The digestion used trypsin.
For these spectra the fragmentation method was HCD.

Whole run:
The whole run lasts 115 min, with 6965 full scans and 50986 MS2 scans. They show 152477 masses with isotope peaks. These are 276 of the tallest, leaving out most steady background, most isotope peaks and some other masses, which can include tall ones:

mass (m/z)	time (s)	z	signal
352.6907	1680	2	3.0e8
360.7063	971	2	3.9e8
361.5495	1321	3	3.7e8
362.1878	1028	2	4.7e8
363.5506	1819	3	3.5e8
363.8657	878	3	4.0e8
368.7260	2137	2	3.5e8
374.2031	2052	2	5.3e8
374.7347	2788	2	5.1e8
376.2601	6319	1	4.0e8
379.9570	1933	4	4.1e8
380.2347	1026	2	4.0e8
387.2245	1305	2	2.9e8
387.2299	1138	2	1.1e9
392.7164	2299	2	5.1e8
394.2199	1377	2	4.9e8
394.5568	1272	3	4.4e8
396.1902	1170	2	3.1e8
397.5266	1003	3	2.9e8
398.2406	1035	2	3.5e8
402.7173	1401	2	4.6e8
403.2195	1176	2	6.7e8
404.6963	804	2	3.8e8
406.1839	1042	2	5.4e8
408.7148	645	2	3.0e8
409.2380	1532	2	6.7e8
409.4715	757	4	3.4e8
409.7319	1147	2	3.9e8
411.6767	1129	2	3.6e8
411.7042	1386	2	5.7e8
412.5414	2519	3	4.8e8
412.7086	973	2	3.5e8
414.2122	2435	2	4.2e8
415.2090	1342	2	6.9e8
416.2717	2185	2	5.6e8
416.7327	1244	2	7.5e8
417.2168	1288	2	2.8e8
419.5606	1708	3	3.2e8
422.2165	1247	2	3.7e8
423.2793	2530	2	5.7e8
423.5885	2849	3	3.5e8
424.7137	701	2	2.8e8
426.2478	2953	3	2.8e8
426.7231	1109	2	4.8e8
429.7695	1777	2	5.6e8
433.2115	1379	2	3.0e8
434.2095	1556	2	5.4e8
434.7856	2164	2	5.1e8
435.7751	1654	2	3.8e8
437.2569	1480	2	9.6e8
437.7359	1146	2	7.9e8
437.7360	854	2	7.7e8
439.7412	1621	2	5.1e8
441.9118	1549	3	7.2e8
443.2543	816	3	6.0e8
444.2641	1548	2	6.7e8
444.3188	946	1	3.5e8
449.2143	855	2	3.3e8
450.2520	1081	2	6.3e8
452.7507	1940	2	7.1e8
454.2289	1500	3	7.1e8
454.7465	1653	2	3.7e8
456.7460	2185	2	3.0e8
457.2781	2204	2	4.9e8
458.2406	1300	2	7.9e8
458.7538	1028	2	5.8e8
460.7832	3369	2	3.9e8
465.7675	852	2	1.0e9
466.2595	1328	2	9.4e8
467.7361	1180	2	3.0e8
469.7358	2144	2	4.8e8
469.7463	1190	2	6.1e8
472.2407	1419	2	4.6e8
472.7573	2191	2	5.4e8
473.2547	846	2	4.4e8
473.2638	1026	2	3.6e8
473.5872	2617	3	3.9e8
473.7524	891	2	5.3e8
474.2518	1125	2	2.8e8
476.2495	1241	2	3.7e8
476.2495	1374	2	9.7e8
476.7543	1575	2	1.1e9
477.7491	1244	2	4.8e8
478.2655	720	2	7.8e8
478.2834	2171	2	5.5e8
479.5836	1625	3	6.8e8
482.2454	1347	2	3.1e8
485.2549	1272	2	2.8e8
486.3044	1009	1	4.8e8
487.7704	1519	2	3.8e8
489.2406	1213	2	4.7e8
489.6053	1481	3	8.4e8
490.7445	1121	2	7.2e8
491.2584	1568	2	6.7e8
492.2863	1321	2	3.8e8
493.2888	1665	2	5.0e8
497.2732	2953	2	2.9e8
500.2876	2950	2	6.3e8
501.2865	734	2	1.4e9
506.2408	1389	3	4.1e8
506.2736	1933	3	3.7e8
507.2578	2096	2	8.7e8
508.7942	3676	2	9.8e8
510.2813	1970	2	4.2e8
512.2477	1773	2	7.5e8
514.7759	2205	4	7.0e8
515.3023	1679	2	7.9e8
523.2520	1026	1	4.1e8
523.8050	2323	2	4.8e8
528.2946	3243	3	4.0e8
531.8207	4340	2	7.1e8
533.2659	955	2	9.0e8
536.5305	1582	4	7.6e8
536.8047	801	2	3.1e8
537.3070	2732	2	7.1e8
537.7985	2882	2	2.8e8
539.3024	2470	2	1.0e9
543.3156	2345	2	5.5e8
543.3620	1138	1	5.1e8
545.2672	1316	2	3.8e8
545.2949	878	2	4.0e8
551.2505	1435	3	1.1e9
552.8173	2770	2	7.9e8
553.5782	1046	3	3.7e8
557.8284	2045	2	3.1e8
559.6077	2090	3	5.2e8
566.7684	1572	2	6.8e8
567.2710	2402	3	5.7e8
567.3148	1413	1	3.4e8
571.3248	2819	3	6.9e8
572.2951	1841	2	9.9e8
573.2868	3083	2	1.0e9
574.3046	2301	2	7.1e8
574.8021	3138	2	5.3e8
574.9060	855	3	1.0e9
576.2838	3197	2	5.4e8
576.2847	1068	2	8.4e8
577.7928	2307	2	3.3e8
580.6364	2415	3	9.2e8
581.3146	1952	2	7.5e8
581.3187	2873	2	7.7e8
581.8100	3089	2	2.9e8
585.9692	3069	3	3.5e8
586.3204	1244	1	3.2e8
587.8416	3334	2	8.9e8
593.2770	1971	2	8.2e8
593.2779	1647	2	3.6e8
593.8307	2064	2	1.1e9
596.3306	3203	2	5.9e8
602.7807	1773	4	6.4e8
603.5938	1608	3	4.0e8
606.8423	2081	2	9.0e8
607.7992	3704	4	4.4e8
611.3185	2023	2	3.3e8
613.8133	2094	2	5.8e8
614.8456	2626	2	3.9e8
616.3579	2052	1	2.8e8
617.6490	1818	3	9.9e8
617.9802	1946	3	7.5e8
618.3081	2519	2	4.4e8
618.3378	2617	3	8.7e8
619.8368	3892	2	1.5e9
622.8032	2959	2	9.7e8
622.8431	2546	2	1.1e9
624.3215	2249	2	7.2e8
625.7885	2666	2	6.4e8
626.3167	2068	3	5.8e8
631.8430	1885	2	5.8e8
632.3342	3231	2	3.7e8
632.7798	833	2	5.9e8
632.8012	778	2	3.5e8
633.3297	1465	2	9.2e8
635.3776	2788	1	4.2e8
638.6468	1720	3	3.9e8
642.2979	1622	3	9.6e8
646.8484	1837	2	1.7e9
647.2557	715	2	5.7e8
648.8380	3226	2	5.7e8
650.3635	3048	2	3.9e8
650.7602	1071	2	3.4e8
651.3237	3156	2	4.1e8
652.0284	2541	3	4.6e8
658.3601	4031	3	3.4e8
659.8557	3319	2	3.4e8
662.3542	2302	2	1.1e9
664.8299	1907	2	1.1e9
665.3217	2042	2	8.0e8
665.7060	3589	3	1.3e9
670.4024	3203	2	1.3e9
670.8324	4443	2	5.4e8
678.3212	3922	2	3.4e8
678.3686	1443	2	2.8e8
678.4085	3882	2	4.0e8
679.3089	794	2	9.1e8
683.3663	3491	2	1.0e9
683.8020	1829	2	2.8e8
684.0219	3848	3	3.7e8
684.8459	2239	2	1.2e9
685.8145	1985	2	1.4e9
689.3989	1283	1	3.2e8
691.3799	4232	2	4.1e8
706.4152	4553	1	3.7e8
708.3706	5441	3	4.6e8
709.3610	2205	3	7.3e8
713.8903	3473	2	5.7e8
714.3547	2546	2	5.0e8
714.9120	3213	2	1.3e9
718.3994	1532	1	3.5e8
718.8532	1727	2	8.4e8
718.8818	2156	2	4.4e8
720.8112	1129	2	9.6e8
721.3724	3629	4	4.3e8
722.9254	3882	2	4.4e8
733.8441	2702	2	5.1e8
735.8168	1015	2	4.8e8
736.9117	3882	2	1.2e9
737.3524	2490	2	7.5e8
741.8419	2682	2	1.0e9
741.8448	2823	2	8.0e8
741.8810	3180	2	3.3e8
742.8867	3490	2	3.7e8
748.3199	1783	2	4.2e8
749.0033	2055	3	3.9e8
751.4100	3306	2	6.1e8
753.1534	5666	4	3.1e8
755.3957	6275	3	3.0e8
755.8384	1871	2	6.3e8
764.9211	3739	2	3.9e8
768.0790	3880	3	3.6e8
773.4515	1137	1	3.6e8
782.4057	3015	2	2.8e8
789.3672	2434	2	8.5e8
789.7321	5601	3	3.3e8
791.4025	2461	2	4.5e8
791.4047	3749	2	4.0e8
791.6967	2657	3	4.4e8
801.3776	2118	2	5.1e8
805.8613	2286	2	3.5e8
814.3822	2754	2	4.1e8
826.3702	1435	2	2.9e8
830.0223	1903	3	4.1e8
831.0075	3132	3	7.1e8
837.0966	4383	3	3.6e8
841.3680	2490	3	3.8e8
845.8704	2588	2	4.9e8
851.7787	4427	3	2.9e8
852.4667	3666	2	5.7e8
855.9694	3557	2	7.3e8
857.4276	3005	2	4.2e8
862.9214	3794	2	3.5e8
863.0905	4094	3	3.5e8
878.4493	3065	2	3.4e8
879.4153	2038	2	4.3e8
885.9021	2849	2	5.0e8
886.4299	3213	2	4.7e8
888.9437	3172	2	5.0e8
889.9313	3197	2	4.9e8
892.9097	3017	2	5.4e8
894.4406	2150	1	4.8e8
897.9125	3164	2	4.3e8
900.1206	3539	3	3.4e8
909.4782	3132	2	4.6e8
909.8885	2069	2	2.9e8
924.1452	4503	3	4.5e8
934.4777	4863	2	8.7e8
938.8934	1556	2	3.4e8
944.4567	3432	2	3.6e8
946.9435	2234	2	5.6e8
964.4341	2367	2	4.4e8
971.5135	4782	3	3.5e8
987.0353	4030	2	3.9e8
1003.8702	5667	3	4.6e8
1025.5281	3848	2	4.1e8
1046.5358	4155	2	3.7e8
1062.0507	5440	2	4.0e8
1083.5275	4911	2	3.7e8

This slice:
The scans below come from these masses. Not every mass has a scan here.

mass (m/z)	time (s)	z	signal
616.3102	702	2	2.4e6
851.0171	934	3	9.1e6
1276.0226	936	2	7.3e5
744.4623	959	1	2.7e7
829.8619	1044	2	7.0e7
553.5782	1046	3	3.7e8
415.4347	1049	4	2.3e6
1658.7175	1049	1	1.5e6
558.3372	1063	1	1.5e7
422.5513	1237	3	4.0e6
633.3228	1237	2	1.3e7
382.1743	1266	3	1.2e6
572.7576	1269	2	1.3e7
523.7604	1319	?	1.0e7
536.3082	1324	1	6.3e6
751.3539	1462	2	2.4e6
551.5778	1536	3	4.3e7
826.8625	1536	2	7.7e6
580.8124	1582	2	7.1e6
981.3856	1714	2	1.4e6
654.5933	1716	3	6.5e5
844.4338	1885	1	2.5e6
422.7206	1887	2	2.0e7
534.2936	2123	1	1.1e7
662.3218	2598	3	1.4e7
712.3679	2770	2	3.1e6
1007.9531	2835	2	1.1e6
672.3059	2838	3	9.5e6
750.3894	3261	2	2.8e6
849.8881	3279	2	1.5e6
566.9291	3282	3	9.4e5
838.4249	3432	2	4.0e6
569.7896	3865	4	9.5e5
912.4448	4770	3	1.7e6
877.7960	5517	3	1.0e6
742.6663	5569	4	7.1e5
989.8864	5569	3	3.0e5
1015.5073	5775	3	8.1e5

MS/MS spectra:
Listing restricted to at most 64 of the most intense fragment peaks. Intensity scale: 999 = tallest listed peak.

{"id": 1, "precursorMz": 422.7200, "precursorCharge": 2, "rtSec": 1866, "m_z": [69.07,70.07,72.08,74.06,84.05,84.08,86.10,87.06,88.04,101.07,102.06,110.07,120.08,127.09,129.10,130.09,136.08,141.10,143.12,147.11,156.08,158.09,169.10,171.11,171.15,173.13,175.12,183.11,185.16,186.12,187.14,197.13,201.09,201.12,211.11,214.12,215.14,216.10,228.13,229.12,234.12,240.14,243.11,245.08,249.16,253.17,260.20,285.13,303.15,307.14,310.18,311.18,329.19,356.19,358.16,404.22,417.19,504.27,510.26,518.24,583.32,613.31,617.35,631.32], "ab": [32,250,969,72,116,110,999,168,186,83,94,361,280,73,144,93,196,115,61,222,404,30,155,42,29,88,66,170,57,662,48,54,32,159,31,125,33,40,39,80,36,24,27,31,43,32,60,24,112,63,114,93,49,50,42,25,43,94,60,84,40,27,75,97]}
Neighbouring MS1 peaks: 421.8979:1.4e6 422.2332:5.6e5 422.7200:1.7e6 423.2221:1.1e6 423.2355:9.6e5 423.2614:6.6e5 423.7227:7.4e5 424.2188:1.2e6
Candidate: NVLTNFH
Posterior probability: 95%
Peak annotations: 86.10 [L/I immonium] | 72.08 [V immonium] | 186.12 [a2] | 156.08 [y1] | 110.07 [H immonium] | 120.08 [F immonium] | 87.06 [a1] | 214.12 [b2] | 310.18 [b3-NH3] | 303.15 [y2] | 631.32 [y5] | 518.24 [y4] | 74.06 [T immonium] | 197.13 [LT-H2O internal] | 187.14 [LT-CO internal] | 417.19 [y3] | 216.10 [TN internal] | 215.14 [LT internal] | 613.31 [y5-H2O] | 285.13 [y2-H2O]

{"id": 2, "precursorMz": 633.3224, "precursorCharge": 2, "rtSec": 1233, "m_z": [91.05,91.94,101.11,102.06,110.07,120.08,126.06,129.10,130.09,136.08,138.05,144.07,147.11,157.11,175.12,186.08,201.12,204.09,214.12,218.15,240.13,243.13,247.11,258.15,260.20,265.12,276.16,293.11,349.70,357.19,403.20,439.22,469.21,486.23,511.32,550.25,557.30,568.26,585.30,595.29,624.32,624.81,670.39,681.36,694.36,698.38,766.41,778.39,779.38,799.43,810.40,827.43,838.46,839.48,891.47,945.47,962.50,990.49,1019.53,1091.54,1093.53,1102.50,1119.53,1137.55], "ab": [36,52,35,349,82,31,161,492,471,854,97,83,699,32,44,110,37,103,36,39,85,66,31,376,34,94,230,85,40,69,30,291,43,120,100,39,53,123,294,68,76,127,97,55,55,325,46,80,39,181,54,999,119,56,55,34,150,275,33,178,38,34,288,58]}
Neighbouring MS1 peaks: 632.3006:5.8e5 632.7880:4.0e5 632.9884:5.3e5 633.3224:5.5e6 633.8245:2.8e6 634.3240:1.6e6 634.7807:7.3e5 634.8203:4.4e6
Candidate: RAEEVLEYEK
Posterior probability: 99%
Peak annotations: 827.43 [b7] | 136.08 [Y immonium] | 147.11 [y1] | 129.10 [y1-H2O] | 130.09 [y1-NH3] | 258.15 [y2-H2O] | 102.06 [E immonium] | 698.38 [b6] | 585.30 [b5] | 439.22 [y3] | 1119.53 [b9] | 990.49 [b8] | 276.16 [y2] | 799.43 [a7] | 1091.54 [y9-H2O] | 962.50 [a8] | 624.81 [p-NH3++] | 568.26 [y4] | 486.23 [b4] | 670.39 [a6] | 265.12 [EY-CO internal] | 293.11 [EY internal] | 624.32 [p-H2O++] | 357.19 [b3] | 243.13 [LE internal] | 810.40 [b7-NH3] | 557.30 [a5] | 469.21 [b4-NH3] | 349.70 [b6++] | 550.25 [y4-H2O] | 101.11 [K immonium] | 1102.50 [b9-NH3]

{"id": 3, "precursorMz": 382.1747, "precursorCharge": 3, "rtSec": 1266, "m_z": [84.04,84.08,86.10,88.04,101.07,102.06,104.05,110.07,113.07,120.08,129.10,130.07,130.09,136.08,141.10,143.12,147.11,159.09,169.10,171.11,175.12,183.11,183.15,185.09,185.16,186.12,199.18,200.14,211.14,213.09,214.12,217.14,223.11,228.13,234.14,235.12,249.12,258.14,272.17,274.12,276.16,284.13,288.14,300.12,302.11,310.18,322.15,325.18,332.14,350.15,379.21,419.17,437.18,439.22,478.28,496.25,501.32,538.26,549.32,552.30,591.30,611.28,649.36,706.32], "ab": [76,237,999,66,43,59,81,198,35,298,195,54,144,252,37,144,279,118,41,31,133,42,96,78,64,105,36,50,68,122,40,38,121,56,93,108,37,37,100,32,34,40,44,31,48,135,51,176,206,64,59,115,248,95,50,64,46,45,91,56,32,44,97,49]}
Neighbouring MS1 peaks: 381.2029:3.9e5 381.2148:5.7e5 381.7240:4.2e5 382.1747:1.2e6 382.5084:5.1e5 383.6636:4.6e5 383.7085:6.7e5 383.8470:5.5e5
Candidate: HPDSPDWYK
Posterior probability: 99%
Peak annotations: 147.11 [y1] | 136.08 [Y immonium] | 437.18 [b4] | 84.08 [K-NH3 immonium] | 332.14 [b3-H2O] | 110.07 [H immonium] | 129.10 [y1-H2O] | 130.09 [y1-NH3] | 310.18 [y2] | 159.09 [W immonium] | 419.17 [b4-H2O] | 235.12 [b2] | 88.04 [D immonium] | 496.25 [y3] | 350.15 [b3] | 322.15 [a3] | 611.28 [y4] | 300.12 [PDS internal]

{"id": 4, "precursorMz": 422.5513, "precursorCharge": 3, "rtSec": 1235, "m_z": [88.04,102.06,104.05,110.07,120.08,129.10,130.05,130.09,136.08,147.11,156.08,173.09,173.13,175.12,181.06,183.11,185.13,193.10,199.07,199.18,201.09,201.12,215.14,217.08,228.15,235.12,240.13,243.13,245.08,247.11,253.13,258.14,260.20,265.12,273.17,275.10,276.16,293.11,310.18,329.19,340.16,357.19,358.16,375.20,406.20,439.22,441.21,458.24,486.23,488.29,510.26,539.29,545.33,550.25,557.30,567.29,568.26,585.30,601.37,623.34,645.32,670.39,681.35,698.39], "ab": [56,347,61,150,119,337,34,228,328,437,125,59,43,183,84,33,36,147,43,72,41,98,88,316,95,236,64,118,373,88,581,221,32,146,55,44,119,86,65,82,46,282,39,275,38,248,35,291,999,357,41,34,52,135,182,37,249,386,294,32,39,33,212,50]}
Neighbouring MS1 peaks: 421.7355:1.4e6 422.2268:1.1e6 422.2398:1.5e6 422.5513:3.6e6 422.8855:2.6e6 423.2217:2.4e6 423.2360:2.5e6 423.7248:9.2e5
Same neutral mass as scan 2, in a different charge state and at about the same time. The peaks in common include that scan's b3, b4, b5, b6, y1, y2, y3 and y4.
Candidate: RAEEVLEYEK
Posterior probability: 99%
Peak annotations: 486.23 [b4] | 147.11 [y1] | 585.30 [b5] | 102.06 [E immonium] | 129.10 [y1-H2O] | 136.08 [Y immonium] | 458.24 [a4] | 357.19 [b3] | 568.26 [y4] | 439.22 [y3] | 130.09 [y1-NH3] | 258.14 [y2-H2O] | 681.35 [y5] | 557.30 [a5] | 265.12 [EY-CO internal] | 550.25 [y4-H2O] | 276.16 [y2] | 243.13 [LE internal] | 228.15 [b2] | 215.14 [LE-CO internal] | 293.11 [EY internal] | 329.19 [a3] | 173.09 [AE-CO internal] | 698.39 [b6] | 340.16 [b3-NH3] | 275.10 [EY-H2O internal] | 201.09 [AE internal] | 358.16 [EEV internal] | 406.20 [LEY internal] | 567.29 [b5-H2O] | 670.39 [a6]

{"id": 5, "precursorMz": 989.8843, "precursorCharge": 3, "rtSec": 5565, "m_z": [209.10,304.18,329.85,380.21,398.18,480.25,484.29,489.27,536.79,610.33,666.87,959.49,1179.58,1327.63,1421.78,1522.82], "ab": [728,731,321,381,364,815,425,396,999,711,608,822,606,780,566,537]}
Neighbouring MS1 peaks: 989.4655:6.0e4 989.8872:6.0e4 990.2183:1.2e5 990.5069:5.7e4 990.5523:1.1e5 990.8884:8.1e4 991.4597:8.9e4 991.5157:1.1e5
Candidate: HALPATPAEAIFILTASIDNPNLIHSLK
Posterior probability: 90%
Peak annotations: 536.79 [b11++] | 959.49 [b10] | 480.25 [b10++] | 304.18 [b3-H2O] | 209.10 [b2] | 610.33 [b12++] | 666.87 [b13++] | 1421.78 [y13] | 1522.82 [y14] | 484.29 [y4] | 380.21 [b8++]

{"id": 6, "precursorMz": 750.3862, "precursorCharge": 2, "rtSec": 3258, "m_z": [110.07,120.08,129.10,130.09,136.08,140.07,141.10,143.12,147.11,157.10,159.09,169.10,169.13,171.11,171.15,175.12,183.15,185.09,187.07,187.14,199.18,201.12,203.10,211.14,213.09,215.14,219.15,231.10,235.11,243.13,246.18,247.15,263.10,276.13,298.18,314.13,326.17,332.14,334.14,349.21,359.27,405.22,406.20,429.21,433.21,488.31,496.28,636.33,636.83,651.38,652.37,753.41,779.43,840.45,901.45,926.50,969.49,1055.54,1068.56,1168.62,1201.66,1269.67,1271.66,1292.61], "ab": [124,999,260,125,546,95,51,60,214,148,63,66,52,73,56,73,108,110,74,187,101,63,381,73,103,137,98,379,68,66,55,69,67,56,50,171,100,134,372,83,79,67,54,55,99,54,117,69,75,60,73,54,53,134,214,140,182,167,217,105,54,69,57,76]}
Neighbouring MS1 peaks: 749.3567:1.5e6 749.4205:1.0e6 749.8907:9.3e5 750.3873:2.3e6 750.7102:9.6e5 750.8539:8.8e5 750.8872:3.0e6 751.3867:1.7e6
Candidate: TETLEFQYELVK
Posterior probability: 99%
Peak annotations: 120.08 [F immonium] | 136.08 [Y immonium] | 203.10 [a2] | 231.10 [b2] | 129.10 [y1-H2O] | 147.11 [y1] | 187.14 [TL-CO internal] | 314.13 [b3-H2O] | 1055.54 [y8] | 926.50 [y7] | 215.14 [TL internal] | 332.14 [b3] | 130.09 [y1-NH3] | 1168.62 [y9] | 213.09 [b2-H2O] | 359.27 [y3] | 1269.67 [y10] | 243.13 [LE internal] | 276.13 [FQ internal] | 246.18 [y2] | 488.31 [y4] | 406.20 [YEL internal] | 779.43 [y6]
Probable co-eluting peptide: ADFVVESTGVFTTK/2 at m/z 750.89, with 187.07 [b2] | 334.14 [b3] | 349.21 [y3] | 433.21 [b4] | 496.28 [y4] | 753.41 [y7] | 840.45 [y8] | 969.49 [y9] | 1068.56 [y10]

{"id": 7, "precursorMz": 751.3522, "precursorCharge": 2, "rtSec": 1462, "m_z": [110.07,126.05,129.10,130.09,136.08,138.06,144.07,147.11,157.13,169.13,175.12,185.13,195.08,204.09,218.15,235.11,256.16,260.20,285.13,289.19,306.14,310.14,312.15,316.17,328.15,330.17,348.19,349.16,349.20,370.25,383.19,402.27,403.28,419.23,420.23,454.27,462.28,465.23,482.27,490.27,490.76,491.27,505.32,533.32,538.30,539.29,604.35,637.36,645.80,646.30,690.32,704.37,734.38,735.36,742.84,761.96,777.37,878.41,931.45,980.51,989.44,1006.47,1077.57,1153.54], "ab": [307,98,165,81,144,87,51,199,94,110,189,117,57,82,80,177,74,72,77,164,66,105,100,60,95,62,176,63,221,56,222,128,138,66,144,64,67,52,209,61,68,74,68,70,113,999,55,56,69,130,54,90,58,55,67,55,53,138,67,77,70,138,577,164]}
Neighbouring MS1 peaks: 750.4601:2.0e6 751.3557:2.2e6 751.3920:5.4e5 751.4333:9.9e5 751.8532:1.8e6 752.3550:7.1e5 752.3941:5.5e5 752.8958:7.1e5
Candidate: PNHFQTSAGNC(cam)LR
Posterior probability: 99%
Peak annotations: 110.07 [H immonium] | 175.12 [y1] | 1153.54 [y10] | 878.41 [y8] | 1006.47 [y9] | 989.44 [y9-NH3] | 645.80 [y11++] | 742.84 [p-NH3++] | 349.16 [b3] | 195.08 [b2-NH3] | 690.32 [y6] | 777.37 [y7]

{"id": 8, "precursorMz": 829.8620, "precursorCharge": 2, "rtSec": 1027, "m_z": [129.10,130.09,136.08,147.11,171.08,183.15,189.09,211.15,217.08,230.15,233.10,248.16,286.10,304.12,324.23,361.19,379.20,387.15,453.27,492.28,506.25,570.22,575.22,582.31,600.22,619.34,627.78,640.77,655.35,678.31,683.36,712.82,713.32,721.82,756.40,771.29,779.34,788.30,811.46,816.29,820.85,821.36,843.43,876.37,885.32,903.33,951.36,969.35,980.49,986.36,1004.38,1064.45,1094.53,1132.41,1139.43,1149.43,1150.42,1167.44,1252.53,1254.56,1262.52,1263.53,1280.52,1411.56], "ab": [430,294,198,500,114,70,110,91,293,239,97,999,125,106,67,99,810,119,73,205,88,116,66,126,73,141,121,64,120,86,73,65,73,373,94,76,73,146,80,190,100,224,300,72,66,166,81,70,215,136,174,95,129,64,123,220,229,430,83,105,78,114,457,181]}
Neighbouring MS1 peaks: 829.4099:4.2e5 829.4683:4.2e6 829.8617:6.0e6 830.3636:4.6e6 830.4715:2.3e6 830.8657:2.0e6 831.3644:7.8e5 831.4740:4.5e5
Candidate: TDSTC(cam)NHSTYIMTK
Posterior probability: 99%
Peak annotations: 248.16 [y2] | 379.20 [y3] | 147.11 [y1] | 1280.52 [b11] | 1167.44 [b10] | 129.10 [y1-H2O] | 721.82 [y12++] | 843.43 [y7] | 130.09 [y1-NH3] | 217.08 [b2] | 230.15 [y2-H2O] | 1150.42 [b10-NH3] | 821.36 [p-NH3++] | 1149.43 [b10-H2O] | 980.49 [y8] | 492.28 [y4] | 136.08 [Y immonium] | 816.29 [b7] | 1411.56 [b12] | 1004.38 [b9] | 903.33 [b8] | 788.30 [a7] | 986.36 [b9-H2O] | 1094.53 [y9] | 286.10 [b3-H2O] | 627.78 [y10++] | 655.35 [y5] | 387.15 [b4-H2O] | 1263.53 [b11-H2O isotope] | 189.09 [a2] | 304.12 [b3] | 1254.56 [y10] | 820.85 [p-H2O++] | 361.19 [y3-H2O] | 233.10 [MT internal] | 756.40 [y6] | 678.31 [y11++] | 1252.53 [a11] | 1262.52 [b11-H2O] | 713.32 [y12-NH3++] | 779.34 [y13++] | 575.22 [b10-H2O++] | 885.32 [b8-H2O] | 712.82 [y12-H2O++] | 640.77 [b11++]

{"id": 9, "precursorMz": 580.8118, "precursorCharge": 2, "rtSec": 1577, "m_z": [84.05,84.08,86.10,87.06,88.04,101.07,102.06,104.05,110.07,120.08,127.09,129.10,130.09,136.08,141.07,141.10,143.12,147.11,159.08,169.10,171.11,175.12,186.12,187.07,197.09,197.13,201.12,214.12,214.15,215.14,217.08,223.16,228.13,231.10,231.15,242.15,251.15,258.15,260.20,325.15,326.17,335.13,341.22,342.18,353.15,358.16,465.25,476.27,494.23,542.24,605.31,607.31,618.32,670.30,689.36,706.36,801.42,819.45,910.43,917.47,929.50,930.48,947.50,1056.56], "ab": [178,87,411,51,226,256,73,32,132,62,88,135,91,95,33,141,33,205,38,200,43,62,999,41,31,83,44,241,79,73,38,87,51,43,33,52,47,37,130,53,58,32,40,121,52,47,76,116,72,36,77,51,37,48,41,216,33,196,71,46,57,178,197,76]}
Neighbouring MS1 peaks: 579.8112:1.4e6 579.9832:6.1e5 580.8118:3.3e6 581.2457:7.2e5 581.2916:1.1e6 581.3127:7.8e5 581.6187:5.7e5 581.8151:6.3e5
Candidate: NVQLTESEIK
Posterior probability: 99%
Peak annotations: 186.12 [a2] | 86.10 [L/I immonium] | 101.07 [Q immonium] | 214.12 [b2] | 706.36 [y6] | 147.11 [y1] | 947.50 [y8] | 819.45 [y7] | 930.48 [y8-NH3] | 84.05 [E-H2O immonium] | 129.10 [y1-H2O] | 260.20 [y2] | 342.18 [b3] | 476.27 [y4] | 130.09 [y1-NH3] | 84.08 [K-NH3 immonium] | 197.13 [LT-H2O internal] | 214.15 [QL-CO internal] | 605.31 [y5] | 465.25 [y8-H2O++] | 215.14 [LT internal] | 102.06 [E immonium] | 929.50 [y8-H2O] | 325.15 [b3-NH3] | 242.15 [QL internal] | 87.06 [a1] | 228.13 [VQ internal] | 231.10 [TE internal] | 341.22 [VQL internal] | 217.08 [ES internal] | 197.09 [b2-NH3]

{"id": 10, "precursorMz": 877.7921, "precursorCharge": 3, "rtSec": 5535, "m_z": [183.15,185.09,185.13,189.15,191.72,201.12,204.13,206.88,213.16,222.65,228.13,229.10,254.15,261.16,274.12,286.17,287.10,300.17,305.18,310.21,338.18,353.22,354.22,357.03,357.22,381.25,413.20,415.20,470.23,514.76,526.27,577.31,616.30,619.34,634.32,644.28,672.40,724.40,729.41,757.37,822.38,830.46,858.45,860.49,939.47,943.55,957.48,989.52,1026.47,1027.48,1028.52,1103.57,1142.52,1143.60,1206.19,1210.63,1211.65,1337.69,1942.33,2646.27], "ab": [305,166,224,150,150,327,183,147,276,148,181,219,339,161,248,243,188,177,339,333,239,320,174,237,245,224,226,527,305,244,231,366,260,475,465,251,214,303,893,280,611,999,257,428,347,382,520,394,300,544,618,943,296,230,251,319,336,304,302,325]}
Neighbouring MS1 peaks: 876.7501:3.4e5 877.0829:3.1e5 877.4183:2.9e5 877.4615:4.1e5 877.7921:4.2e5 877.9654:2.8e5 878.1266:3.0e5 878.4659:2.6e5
Candidate: TYNHQLTVAISWLNEIQNSLTGK selected as M+1
Posterior probability: 90%
Peak annotations: 1103.57 [y10] | 1028.52 [b9] | 957.48 [b8] | 619.34 [y6] | 860.49 [y8] | 989.52 [y9] | 939.47 [b8-H2O] | 305.18 [y3] | 201.12 [y4-NH3++] | 757.37 [b6] | 644.28 [b5] | 514.76 [b9++] | 204.13 [y2]

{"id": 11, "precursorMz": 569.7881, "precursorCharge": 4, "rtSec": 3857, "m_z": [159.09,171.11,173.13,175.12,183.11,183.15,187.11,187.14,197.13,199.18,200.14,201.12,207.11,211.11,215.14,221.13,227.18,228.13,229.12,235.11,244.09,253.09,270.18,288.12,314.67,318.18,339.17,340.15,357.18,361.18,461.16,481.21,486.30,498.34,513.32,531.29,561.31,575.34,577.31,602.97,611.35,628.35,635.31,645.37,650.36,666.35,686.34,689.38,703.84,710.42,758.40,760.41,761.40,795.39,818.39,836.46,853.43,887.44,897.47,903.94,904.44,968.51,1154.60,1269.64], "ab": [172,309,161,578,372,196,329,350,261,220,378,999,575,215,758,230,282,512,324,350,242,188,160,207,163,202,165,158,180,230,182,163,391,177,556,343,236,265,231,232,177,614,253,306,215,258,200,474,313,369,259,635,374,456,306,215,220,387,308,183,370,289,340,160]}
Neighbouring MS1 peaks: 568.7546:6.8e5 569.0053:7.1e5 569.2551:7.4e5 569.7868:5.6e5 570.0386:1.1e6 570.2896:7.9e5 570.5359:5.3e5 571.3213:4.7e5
Candidate: LNELTADLHDWAHANGLVMR
Posterior probability: 99%
Peak annotations: 760.41 [y7] | 175.12 [y1] | 228.13 [b2] | 689.38 [y6] | 200.14 [a2] | 904.44 [y16++ isotope] | 1154.60 [y10] | 703.84 [y12++] | 897.47 [y8] | 968.51 [y9] | 575.34 [y5] | 635.31 [y11++] | 602.97 [y16+++] | 853.43 [y15++] | 211.11 [b2-NH3] | 288.12 [TAD internal] | 903.94 [y16++] | 357.18 [b3] | 159.09 [W immonium] | 339.17 [b3-H2O] | 481.21 [DLHD internal] | 270.18 [GLV internal] | 1269.64 [y11] | 340.15 [b3-NH3]

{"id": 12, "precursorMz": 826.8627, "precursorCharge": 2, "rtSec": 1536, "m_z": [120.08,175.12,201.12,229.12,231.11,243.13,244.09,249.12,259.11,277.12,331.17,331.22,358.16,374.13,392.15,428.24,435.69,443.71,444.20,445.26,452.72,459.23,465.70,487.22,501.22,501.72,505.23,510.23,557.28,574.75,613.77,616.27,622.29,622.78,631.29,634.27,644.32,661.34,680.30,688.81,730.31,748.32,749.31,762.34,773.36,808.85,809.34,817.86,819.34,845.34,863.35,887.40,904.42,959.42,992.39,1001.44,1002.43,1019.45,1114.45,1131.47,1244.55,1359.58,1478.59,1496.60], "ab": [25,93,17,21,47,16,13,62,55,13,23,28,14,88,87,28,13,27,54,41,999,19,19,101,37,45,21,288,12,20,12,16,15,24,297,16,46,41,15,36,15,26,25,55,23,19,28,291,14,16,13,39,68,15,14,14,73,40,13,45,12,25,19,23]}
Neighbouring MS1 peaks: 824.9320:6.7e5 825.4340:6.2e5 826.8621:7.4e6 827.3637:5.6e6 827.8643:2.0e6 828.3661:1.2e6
Candidate: EFDLEN(deam)NESENRR
Posterior probability: 99%
Peak annotations: 452.72 [y7++] | 631.29 [y10++] | 817.86 [p-H2O++] | 510.23 [y8++] | 487.22 [b4-H2O] | 175.12 [y1] | 374.13 [b3-H2O] | 392.15 [b3] | 1002.43 [y8-NH3] | 904.42 [y7] | 249.12 [a2] | 259.11 [b2-H2O] | 762.34 [y12++] | 444.20 [y7-NH3++] | 644.32 [y5-NH3] | 1131.47 [y9-NH3] | 501.72 [y8-NH3++] | 445.26 [y3] | 661.34 [y5] | 1019.45 [y8] | 887.40 [y7-NH3] | 501.22 [y8-H2O++] | 688.81 [y11++] | 331.22 [y2] | 428.24 [y3-NH3] | 443.71 [y7-H2O++] | 120.08 [F immonium] | 1359.58 [y11-NH3] | 749.31 [b6] | 622.78 [y10-NH3++] | 773.36 [y6-NH3] | 505.23 [b4] | 229.12 [DL internal] | 574.75 [y9++] | 1478.59 [b12] | 201.12 [DL-CO internal] | 634.27 [b5] | 243.13 [LE internal] | 845.34 [b7-H2O] | 616.27 [b5-H2O] | 680.30 [y11-NH3++] | 622.29 [y10-H2O++] | 358.16 [DLE internal] | 1001.44 [y8-H2O] | 992.39 [b8] | 863.35 [b7] | 277.12 [b2] | 244.09 [NE internal] | 557.28 [y4-NH3] | 1244.55 [y10-NH3]

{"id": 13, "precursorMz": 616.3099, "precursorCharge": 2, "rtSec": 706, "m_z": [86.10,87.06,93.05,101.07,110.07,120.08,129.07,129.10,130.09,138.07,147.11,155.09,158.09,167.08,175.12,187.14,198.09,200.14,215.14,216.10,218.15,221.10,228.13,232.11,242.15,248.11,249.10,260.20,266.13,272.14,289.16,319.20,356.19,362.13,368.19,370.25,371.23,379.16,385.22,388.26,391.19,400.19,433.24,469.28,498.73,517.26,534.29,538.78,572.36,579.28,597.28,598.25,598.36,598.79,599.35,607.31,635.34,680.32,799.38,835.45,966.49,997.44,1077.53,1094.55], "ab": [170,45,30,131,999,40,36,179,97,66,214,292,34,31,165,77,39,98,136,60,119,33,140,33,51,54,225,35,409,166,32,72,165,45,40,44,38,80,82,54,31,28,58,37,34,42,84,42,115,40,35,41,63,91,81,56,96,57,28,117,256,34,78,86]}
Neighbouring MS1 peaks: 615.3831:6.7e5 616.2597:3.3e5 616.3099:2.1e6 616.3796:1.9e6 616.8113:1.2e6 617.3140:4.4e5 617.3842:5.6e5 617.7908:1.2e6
Candidate: HQMSLTTNTAK
Posterior probability: 99%
Peak annotations: 110.07 [H immonium] | 266.13 [b2] | 966.49 [y9] | 249.10 [b2-NH3] | 147.11 [y1] | 129.10 [y1-H2O] | 86.10 [L/I immonium] | 215.14 [LT internal] | 101.07 [Q immonium] | 218.15 [y2] | 835.45 [y8] | 200.14 [y2-H2O] | 130.09 [y1-NH3] | 635.34 [y6] | 1094.55 [y10] | 534.29 [y5] | 379.16 [b3-H2O] | 1077.53 [y10-NH3] | 187.14 [LT-CO internal] | 319.20 [y3] | 216.10 [TN internal] | 433.24 [y4] | 680.32 [b6-H2O] | 248.11 [b2-H2O] | 87.06 [N immonium] | 517.26 [y5-NH3] | 538.78 [y10-H2O++] | 579.28 [b5-H2O] | 198.09 [TN-H2O internal] | 597.28 [b5] | 997.44 [b9-NH3] | 498.73 [b9-H2O++] | 391.19 [b7-H2O++] | 799.38 [b7]

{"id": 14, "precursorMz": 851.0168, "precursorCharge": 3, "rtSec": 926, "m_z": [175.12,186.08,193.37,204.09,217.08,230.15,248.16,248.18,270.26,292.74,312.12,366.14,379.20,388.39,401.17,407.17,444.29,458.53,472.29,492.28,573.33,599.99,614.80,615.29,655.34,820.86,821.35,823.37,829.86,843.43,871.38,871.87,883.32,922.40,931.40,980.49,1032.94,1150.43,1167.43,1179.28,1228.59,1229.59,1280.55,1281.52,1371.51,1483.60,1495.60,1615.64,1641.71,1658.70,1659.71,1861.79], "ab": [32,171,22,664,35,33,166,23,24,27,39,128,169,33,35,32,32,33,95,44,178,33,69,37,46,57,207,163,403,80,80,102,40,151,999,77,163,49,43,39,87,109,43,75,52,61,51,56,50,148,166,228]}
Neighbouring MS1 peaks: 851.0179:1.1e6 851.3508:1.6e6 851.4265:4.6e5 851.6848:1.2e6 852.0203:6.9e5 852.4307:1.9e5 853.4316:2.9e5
Candidate: TDSTC(cam)N(HexNAc2Hex3)HSTYIMTK
Posterior probability: 90%
Peak annotations: 931.40 [Y1++] | 204.09 [HexNAc oxonium] | 829.86 [Y0++] | 1861.79 [Y1] | 186.08 [HexNAc-H2O oxonium] | 379.20 [y3] | 248.16 [y2] | 1659.71 [Y0 isotope] | 1032.94 [Y2++] | 1658.70 [Y0] | 366.14 [HexHexNAc oxonium] | 843.43 [y7] | 980.49 [y8] | 655.34 [y5] | 492.28 [y4] | 1167.43 [b10] | 217.08 [b2] | 230.15 [y2-H2O]

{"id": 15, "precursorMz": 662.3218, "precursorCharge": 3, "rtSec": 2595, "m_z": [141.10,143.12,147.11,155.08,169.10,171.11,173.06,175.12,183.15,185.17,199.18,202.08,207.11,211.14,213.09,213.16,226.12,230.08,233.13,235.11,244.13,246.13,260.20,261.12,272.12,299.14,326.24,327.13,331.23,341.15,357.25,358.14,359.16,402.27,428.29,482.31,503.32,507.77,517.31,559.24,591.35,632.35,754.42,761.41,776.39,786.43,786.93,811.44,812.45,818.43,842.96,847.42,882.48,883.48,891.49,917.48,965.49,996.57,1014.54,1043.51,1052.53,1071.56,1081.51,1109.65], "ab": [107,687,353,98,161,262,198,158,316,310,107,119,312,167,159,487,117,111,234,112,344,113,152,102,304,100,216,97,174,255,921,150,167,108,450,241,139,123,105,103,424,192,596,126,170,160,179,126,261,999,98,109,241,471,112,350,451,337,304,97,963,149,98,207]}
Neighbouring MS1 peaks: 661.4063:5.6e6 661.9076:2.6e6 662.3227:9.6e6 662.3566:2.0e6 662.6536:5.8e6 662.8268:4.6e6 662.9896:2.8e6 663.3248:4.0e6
Candidate: GINDQASNNGPYYYAPIK
Posterior probability: 99%
Peak annotations: 357.25 [y3] | 143.12 [a2] | 754.42 [y6] | 428.29 [y4] | 591.35 [y5] | 147.11 [y1] | 917.48 [y7] | 1014.54 [y8] | 171.11 [b2] | 260.20 [y2] | 358.14 [NDQ internal] | 1071.56 [y9] | 507.77 [y8++]
Probable co-eluting peptide: LVIIANNTPPLR/2 at m/z 660.91, with 175.12 [y1] | 213.16 [b2] | 326.24 [b3] | 482.31 [y4] | 811.44 [y7] | 882.48 [y8]

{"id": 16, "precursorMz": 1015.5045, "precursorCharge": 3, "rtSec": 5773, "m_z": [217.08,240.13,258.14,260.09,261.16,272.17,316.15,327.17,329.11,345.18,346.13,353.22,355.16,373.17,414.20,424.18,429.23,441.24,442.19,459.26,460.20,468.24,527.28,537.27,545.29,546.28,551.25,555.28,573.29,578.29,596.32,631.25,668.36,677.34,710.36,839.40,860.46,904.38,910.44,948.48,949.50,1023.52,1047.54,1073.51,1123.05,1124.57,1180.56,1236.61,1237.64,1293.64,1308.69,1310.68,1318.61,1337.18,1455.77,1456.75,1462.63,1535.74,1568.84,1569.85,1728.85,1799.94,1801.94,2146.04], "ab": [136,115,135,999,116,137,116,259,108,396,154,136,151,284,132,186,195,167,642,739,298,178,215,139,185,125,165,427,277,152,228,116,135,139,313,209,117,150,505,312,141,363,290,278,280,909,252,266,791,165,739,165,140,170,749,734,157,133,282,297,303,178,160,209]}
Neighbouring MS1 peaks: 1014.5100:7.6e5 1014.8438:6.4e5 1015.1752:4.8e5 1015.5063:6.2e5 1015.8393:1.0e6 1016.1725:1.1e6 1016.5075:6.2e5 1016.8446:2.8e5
Candidate: SDGLSILDVSEEAC(cam)LFALTLAENHPTNK
Posterior probability: 99%
Peak annotations: 260.09 [b3] | 1124.57 [y10] | 1237.64 [y11] | 1455.77 [y13] | 1308.69 [y12] | 459.26 [y4] | 442.19 [b5-H2O] | 910.44 [y8] | 555.28 [b6-H2O] | 345.18 [y3-NH3] | 1023.52 [y9] | 710.36 [y6] | 1728.85 [y15] | 460.20 [b5] | 1569.85 [y14 isotope] | 373.17 [b4] | 1568.84 [y14] | 573.29 [b6] | 1236.61 [y22++] | 596.32 [y5] | 839.40 [y7] | 429.23 [SILD internal] | 545.29 [a6] | 1799.94 [y16] | 1293.64 [b24++] | 346.13 [SEE internal] | 355.16 [b4-H2O] | 217.08 [SE internal] | 258.14 [GLS internal] | 668.36 [b7-H2O] | 316.15 [VSE internal] | 261.16 [y2] | 240.13 [GLS-H2O internal]

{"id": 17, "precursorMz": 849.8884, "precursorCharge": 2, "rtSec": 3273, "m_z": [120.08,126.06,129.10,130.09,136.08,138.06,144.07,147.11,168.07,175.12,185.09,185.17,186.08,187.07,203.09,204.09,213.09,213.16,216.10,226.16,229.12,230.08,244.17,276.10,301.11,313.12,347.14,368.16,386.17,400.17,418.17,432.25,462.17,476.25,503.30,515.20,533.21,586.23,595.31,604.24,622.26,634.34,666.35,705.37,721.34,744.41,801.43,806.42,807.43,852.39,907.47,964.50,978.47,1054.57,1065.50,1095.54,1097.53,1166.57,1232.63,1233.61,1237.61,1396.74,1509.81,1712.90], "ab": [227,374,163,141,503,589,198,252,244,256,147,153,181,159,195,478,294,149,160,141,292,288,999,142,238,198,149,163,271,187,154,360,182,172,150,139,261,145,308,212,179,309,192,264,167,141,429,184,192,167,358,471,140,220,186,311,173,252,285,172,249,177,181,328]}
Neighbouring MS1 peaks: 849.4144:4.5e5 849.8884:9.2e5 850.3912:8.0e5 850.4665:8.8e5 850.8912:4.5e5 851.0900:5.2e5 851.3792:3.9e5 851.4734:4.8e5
Candidate: ADSGMAAMYGMAAQVPK
Posterior probability: 99%
Peak annotations: 244.17 [y2] | 136.08 [Y immonium] | 964.50 [y9] | 801.43 [y8] | 1095.54 [y10] | 533.21 [b6] | 147.11 [y1] | 1166.57 [y11] | 1237.61 [y12] | 604.24 [b7] | 313.12 [b4-H2O] | 462.17 [b5] | 129.10 [y1-H2O] | 187.07 [b2] | 347.14 [SGMA internal] | 586.23 [b7-H2O] | 276.10 [SGM internal] | 226.16 [y2-H2O] | 130.09 [y1-NH3] | 744.41 [y7] | 515.20 [b6-H2O]
Probable co-eluting peptide: NDANPATHGFVTSPDITTAMAISGR/3 at m/z 848.75, with 175.12 [y1] | 230.08 [b2] | 301.11 [b3] | 503.30 [y5] | 634.34 [y6] | 705.37 [y7] | 806.42 [y8] | 907.47 [y9] | 1232.63 [y12]

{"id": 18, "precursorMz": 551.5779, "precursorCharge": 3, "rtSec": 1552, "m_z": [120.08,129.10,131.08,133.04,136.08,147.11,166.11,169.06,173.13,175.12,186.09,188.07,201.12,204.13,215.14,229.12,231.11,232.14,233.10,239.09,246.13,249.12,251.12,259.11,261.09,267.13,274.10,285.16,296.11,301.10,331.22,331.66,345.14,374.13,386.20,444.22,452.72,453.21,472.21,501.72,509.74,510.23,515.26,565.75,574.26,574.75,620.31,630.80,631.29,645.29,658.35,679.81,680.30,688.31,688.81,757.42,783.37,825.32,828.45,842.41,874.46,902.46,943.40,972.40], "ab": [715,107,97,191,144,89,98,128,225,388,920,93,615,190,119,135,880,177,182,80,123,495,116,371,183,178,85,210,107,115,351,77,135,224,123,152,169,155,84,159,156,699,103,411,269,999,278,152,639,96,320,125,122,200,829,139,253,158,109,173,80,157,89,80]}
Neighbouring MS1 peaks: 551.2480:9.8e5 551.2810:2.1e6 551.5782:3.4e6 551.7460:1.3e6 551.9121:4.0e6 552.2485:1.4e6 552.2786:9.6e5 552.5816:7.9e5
Same neutral mass as scan 12, at another charge and at about the same time. A modification may sit on another residue here, which would move the fragments between the two sites. Recurring here: that scan's y1, y2, y8++, y9++, y10++ and y11++.
Candidate: EFDLENNESEN(deam)RR
Posterior probability: 99%
Peak annotations: 574.75 [y9++] | 688.81 [y11++] | 120.08 [F immonium] | 510.23 [y8++] | 631.29 [y10++] | 201.12 [DL-CO internal] | 249.12 [a2] | 565.75 [y9-H2O++] | 175.12 [y1] | 259.11 [b2-H2O] | 331.22 [y2] | 374.13 [b3-H2O] | 501.72 [y8-NH3++] | 453.21 [y7++] | 229.12 [DL internal] | 679.81 [y11-H2O++] | 680.30 [y11-NH3++] | 166.11 [y2++] | 645.29 [y5-NH3] | 472.21 [DLEN internal] | 331.66 [y5++]

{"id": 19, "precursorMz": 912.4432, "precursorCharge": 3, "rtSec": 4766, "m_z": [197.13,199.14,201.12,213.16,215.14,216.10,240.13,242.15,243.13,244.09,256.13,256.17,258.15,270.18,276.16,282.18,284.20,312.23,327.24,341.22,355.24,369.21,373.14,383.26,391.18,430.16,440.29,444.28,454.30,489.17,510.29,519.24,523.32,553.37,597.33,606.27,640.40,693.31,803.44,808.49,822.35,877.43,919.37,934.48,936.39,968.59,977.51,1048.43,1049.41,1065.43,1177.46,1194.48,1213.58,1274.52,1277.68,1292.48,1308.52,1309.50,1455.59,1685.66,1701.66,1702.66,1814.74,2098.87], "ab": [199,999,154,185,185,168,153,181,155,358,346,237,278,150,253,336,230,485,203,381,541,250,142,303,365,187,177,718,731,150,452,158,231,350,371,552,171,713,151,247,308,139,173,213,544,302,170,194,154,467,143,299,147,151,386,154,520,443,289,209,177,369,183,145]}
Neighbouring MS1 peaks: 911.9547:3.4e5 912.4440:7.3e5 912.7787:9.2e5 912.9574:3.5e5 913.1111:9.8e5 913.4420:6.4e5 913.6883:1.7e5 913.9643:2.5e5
Candidate: VVLAAVSPALLDMFNEENESSQDEK
Posterior probability: 99%
Peak annotations: 199.14 [b2] | 454.30 [b5] | 693.31 [y6] | 606.27 [y5] | 936.39 [y8] | 355.24 [VLAA internal] | 1308.52 [y11] | 312.23 [b3] | 1065.43 [y9] | 510.29 [PALLD internal] | 391.18 [y3] | 244.09 [NE internal] | 553.37 [b6] | 256.13 [SPA internal] | 282.18 [PAL internal] | 822.35 [y7] | 383.26 [b4] | 1194.48 [y10] | 1455.59 [y12] | 258.15 [y2-H2O] | 276.16 [y2] | 369.21 [SPAL internal] | 808.49 [b9] | 256.17 [LAA internal] | 284.20 [VLA internal] | 213.16 [VL internal] | 1814.74 [y15] | 242.15 [AAV internal] | 1701.66 [y14] | 919.37 [y8-NH3] | 640.40 [b7] | 216.10 [SQ internal] | 519.24 [y4] | 1177.46 [y10-NH3] | 373.14 [NEE internal]

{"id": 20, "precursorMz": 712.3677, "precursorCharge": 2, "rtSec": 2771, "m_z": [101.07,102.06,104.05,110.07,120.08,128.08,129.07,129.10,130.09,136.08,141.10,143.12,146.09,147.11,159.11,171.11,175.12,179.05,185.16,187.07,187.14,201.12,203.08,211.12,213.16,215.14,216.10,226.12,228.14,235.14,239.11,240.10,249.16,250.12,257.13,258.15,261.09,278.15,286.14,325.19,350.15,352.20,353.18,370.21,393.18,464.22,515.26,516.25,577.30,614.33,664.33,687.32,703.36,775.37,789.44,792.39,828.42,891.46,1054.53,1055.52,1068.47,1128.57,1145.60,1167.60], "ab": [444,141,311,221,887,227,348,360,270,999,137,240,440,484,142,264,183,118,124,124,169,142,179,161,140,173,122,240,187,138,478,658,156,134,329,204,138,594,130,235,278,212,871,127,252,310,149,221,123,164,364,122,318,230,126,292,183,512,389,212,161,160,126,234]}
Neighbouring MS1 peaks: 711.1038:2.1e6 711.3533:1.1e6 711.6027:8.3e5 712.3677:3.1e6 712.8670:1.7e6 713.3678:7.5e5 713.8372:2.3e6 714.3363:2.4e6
Candidate: QQLYVQSIADMK
Posterior probability: 99%
Peak annotations: 136.08 [Y immonium] | 353.18 [b3-NH3] | 240.10 [b2-NH3] | 278.15 [y2] | 891.46 [y8] | 147.11 [y1] | 239.11 [b2-H2O] | 101.07 [a1] | 1054.53 [y9] | 664.33 [y6] | 129.10 [y1-H2O] | 257.13 [b2] | 703.36 [p-H2O++] | 104.05 [M immonium] | 464.22 [y4] | 792.39 [y7] | 130.09 [y1-NH3] | 393.18 [y3] | 1167.60 [y10] | 775.37 [y7-NH3] | 516.25 [b4-NH3] | 352.20 [b3-H2O] | 228.14 [VQ internal] | 614.33 [b5-H2O] | 1128.57 [b10-H2O] | 515.26 [b4-H2O] | 201.12 [SI internal] | 370.21 [b3] | 187.07 [AD internal] | 577.30 [y5] | 216.10 [QS internal]

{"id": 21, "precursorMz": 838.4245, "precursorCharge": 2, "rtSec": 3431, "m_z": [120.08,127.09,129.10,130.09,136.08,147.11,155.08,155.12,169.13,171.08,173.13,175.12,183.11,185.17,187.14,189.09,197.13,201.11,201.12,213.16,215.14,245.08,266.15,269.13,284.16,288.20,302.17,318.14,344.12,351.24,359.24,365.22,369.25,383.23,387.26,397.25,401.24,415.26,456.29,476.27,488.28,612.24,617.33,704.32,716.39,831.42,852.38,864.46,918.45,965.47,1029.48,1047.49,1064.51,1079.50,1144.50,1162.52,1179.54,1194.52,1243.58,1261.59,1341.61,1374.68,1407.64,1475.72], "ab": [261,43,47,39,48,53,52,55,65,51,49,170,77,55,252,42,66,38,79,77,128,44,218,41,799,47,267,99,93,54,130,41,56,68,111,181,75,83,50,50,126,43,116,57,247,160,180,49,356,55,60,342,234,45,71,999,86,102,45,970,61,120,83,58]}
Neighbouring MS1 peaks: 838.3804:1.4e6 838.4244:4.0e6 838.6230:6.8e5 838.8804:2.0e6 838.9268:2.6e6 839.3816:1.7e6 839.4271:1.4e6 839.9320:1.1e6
Candidate: LSTIVDESDVEEALR
Posterior probability: 99%
Peak annotations: 1162.52 [y10] | 1261.59 [y11] | 284.16 [b3-H2O] | 918.45 [y8] | 1047.49 [y9] | 302.17 [b3] | 187.14 [TI-CO internal] | 716.39 [y6] | 397.25 [b4-H2O] | 175.12 [y1] | 831.42 [y7] | 359.24 [y3] | 215.14 [TI internal] | 488.28 [y4] | 1374.68 [y12] | 617.33 [y5] | 387.26 [a4] | 415.26 [b4] | 201.12 [b2] | 213.16 [IV internal] | 183.11 [b2-H2O] | 401.24 [STIV internal] | 1144.50 [y10-H2O] | 197.13 [TI-H2O internal] | 1029.48 [y9-H2O] | 1475.72 [y13] | 185.17 [IV-CO internal] | 173.13 [a2] | 288.20 [y2] | 1243.58 [y11-H2O] | 245.08 [DE internal]
Probable co-eluting peptide: TSFFDNISC(cam)ESLEK/2 at m/z 838.88, with 147.11 [y1] | 189.09 [b2] | 476.27 [y4] | 852.38 [y7] | 965.47 [y8] | 1079.50 [y9] | 1194.52 [y10] | 1341.61 [y11]

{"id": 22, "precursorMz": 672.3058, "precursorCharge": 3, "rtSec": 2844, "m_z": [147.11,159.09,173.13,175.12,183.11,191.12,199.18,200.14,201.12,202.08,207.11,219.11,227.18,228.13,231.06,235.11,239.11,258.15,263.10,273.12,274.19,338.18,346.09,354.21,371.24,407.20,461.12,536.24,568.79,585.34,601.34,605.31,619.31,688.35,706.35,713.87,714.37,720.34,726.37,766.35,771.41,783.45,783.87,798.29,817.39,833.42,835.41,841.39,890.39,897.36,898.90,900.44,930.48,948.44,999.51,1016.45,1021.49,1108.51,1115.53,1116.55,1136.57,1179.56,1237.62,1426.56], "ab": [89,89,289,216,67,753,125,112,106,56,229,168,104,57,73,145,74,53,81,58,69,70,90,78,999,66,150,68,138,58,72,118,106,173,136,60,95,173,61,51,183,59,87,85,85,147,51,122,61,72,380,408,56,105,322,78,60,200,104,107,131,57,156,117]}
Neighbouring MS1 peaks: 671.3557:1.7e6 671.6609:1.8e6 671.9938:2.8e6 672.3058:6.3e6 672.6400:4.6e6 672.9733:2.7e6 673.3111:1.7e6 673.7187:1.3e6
Candidate: AFDDDDVTHVEGEVDPVR
Posterior probability: 99%
Peak annotations: 371.24 [y3] | 191.12 [a2] | 900.44 [y8] | 898.90 [y16++] | 999.51 [y9] | 173.13 [VT-CO internal] | 175.12 [y1] | 771.41 [y7] | 219.11 [b2] | 1237.62 [y11] | 461.12 [DDDD internal] | 235.11 [FD-CO internal] | 568.79 [y10++] | 1136.57 [y10] | 841.39 [y15++] | 619.31 [y11++] | 201.12 [VT internal] | 714.37 [y6] | 346.09 [DDD internal] | 783.87 [y14++] | 263.10 [FD internal] | 354.21 [y3-NH3] | 239.11 [TH internal] | 231.06 [DD internal] | 338.18 [VTH internal] | 274.19 [y2] | 183.11 [VT-H2O internal] | 890.39 [y16-NH3++] | 726.37 [y13++] | 585.34 [y5]

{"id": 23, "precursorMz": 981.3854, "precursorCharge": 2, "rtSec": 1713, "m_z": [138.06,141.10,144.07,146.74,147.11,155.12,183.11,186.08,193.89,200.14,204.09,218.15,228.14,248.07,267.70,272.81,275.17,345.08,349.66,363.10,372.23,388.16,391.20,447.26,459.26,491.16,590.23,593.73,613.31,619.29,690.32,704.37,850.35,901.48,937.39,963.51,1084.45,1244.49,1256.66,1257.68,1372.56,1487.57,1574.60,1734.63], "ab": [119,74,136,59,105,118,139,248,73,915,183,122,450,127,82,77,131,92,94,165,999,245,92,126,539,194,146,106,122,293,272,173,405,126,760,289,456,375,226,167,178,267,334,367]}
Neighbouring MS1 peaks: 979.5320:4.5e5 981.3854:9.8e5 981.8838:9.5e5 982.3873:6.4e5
Candidate: NIC(cam)SDQC(cam)FSC(cam)AC(cam)SPGAK
Posterior probability: 99%
Peak annotations: 372.23 [y4] | 200.14 [a2] | 937.39 [y9] | 459.26 [y5] | 1084.45 [y10] | 228.14 [b2] | 850.35 [y8] | 1244.49 [y11] | 1734.63 [y15] | 1574.60 [y14] | 619.29 [y6] | 690.32 [y7] | 1487.57 [y13] | 388.16 [b3] | 491.16 [C(cam)SDQ internal] | 1372.56 [y12] | 363.10 [C(cam)SD internal] | 590.23 [b5] | 275.17 [y3] | 248.07 [C(cam)S internal] | 218.15 [y2] | 147.11 [y1]

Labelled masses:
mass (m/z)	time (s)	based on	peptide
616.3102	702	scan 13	HQMSLTTNTAK
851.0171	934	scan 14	TDSTC(cam)N(HexNAc2Hex3)HSTYIMTK
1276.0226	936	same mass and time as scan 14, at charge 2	TDSTC(cam)N(HexNAc2Hex3)HSTYIMTK
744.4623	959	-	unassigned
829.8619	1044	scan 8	TDSTC(cam)NHSTYIMTK
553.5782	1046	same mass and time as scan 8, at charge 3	TDSTC(cam)NHSTYIMTK
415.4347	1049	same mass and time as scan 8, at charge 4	TDSTC(cam)NHSTYIMTK
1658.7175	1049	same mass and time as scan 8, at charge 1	TDSTC(cam)NHSTYIMTK
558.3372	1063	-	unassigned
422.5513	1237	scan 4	RAEEVLEYEK
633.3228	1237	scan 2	RAEEVLEYEK
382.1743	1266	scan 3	HPDSPDWYK
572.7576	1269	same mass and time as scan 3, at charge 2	HPDSPDWYK
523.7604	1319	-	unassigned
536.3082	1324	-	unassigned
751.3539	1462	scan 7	PNHFQTSAGNC(cam)LR
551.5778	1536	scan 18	EFDLENNESEN(deam)RR
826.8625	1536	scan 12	EFDLEN(deam)NESENRR
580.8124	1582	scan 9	NVQLTESEIK
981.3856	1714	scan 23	NIC(cam)SDQC(cam)FSC(cam)AC(cam)SPGAK
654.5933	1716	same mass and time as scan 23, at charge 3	NIC(cam)SDQC(cam)FSC(cam)AC(cam)SPGAK
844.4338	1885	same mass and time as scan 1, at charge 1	NVLTNFH
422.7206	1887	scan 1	NVLTNFH
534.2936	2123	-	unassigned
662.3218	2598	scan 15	GINDQASNNGPYYYAPIK
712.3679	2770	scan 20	QQLYVQSIADMK
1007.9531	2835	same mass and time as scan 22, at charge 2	AFDDDDVTHVEGEVDPVR
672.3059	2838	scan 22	AFDDDDVTHVEGEVDPVR
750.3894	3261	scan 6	TETLEFQYELVK
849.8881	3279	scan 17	ADSGMAAMYGMAAQVPK
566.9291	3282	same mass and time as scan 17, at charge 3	ADSGMAAMYGMAAQVPK
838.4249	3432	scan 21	LSTIVDESDVEEALR
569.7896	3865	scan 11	LNELTADLHDWAHANGLVMR
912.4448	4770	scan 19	VVLAAVSPALLDMFNEENESSQDEK
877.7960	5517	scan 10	TYNHQLTVAISWLNEIQNSLTGK selected as M+1
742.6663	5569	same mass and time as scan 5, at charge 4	HALPATPAEAIFILTASIDNPNLIHSLK
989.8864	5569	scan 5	HALPATPAEAIFILTASIDNPNLIHSLK
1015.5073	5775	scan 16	SDGLSILDVSEEAC(cam)LFALTLAENHPTNK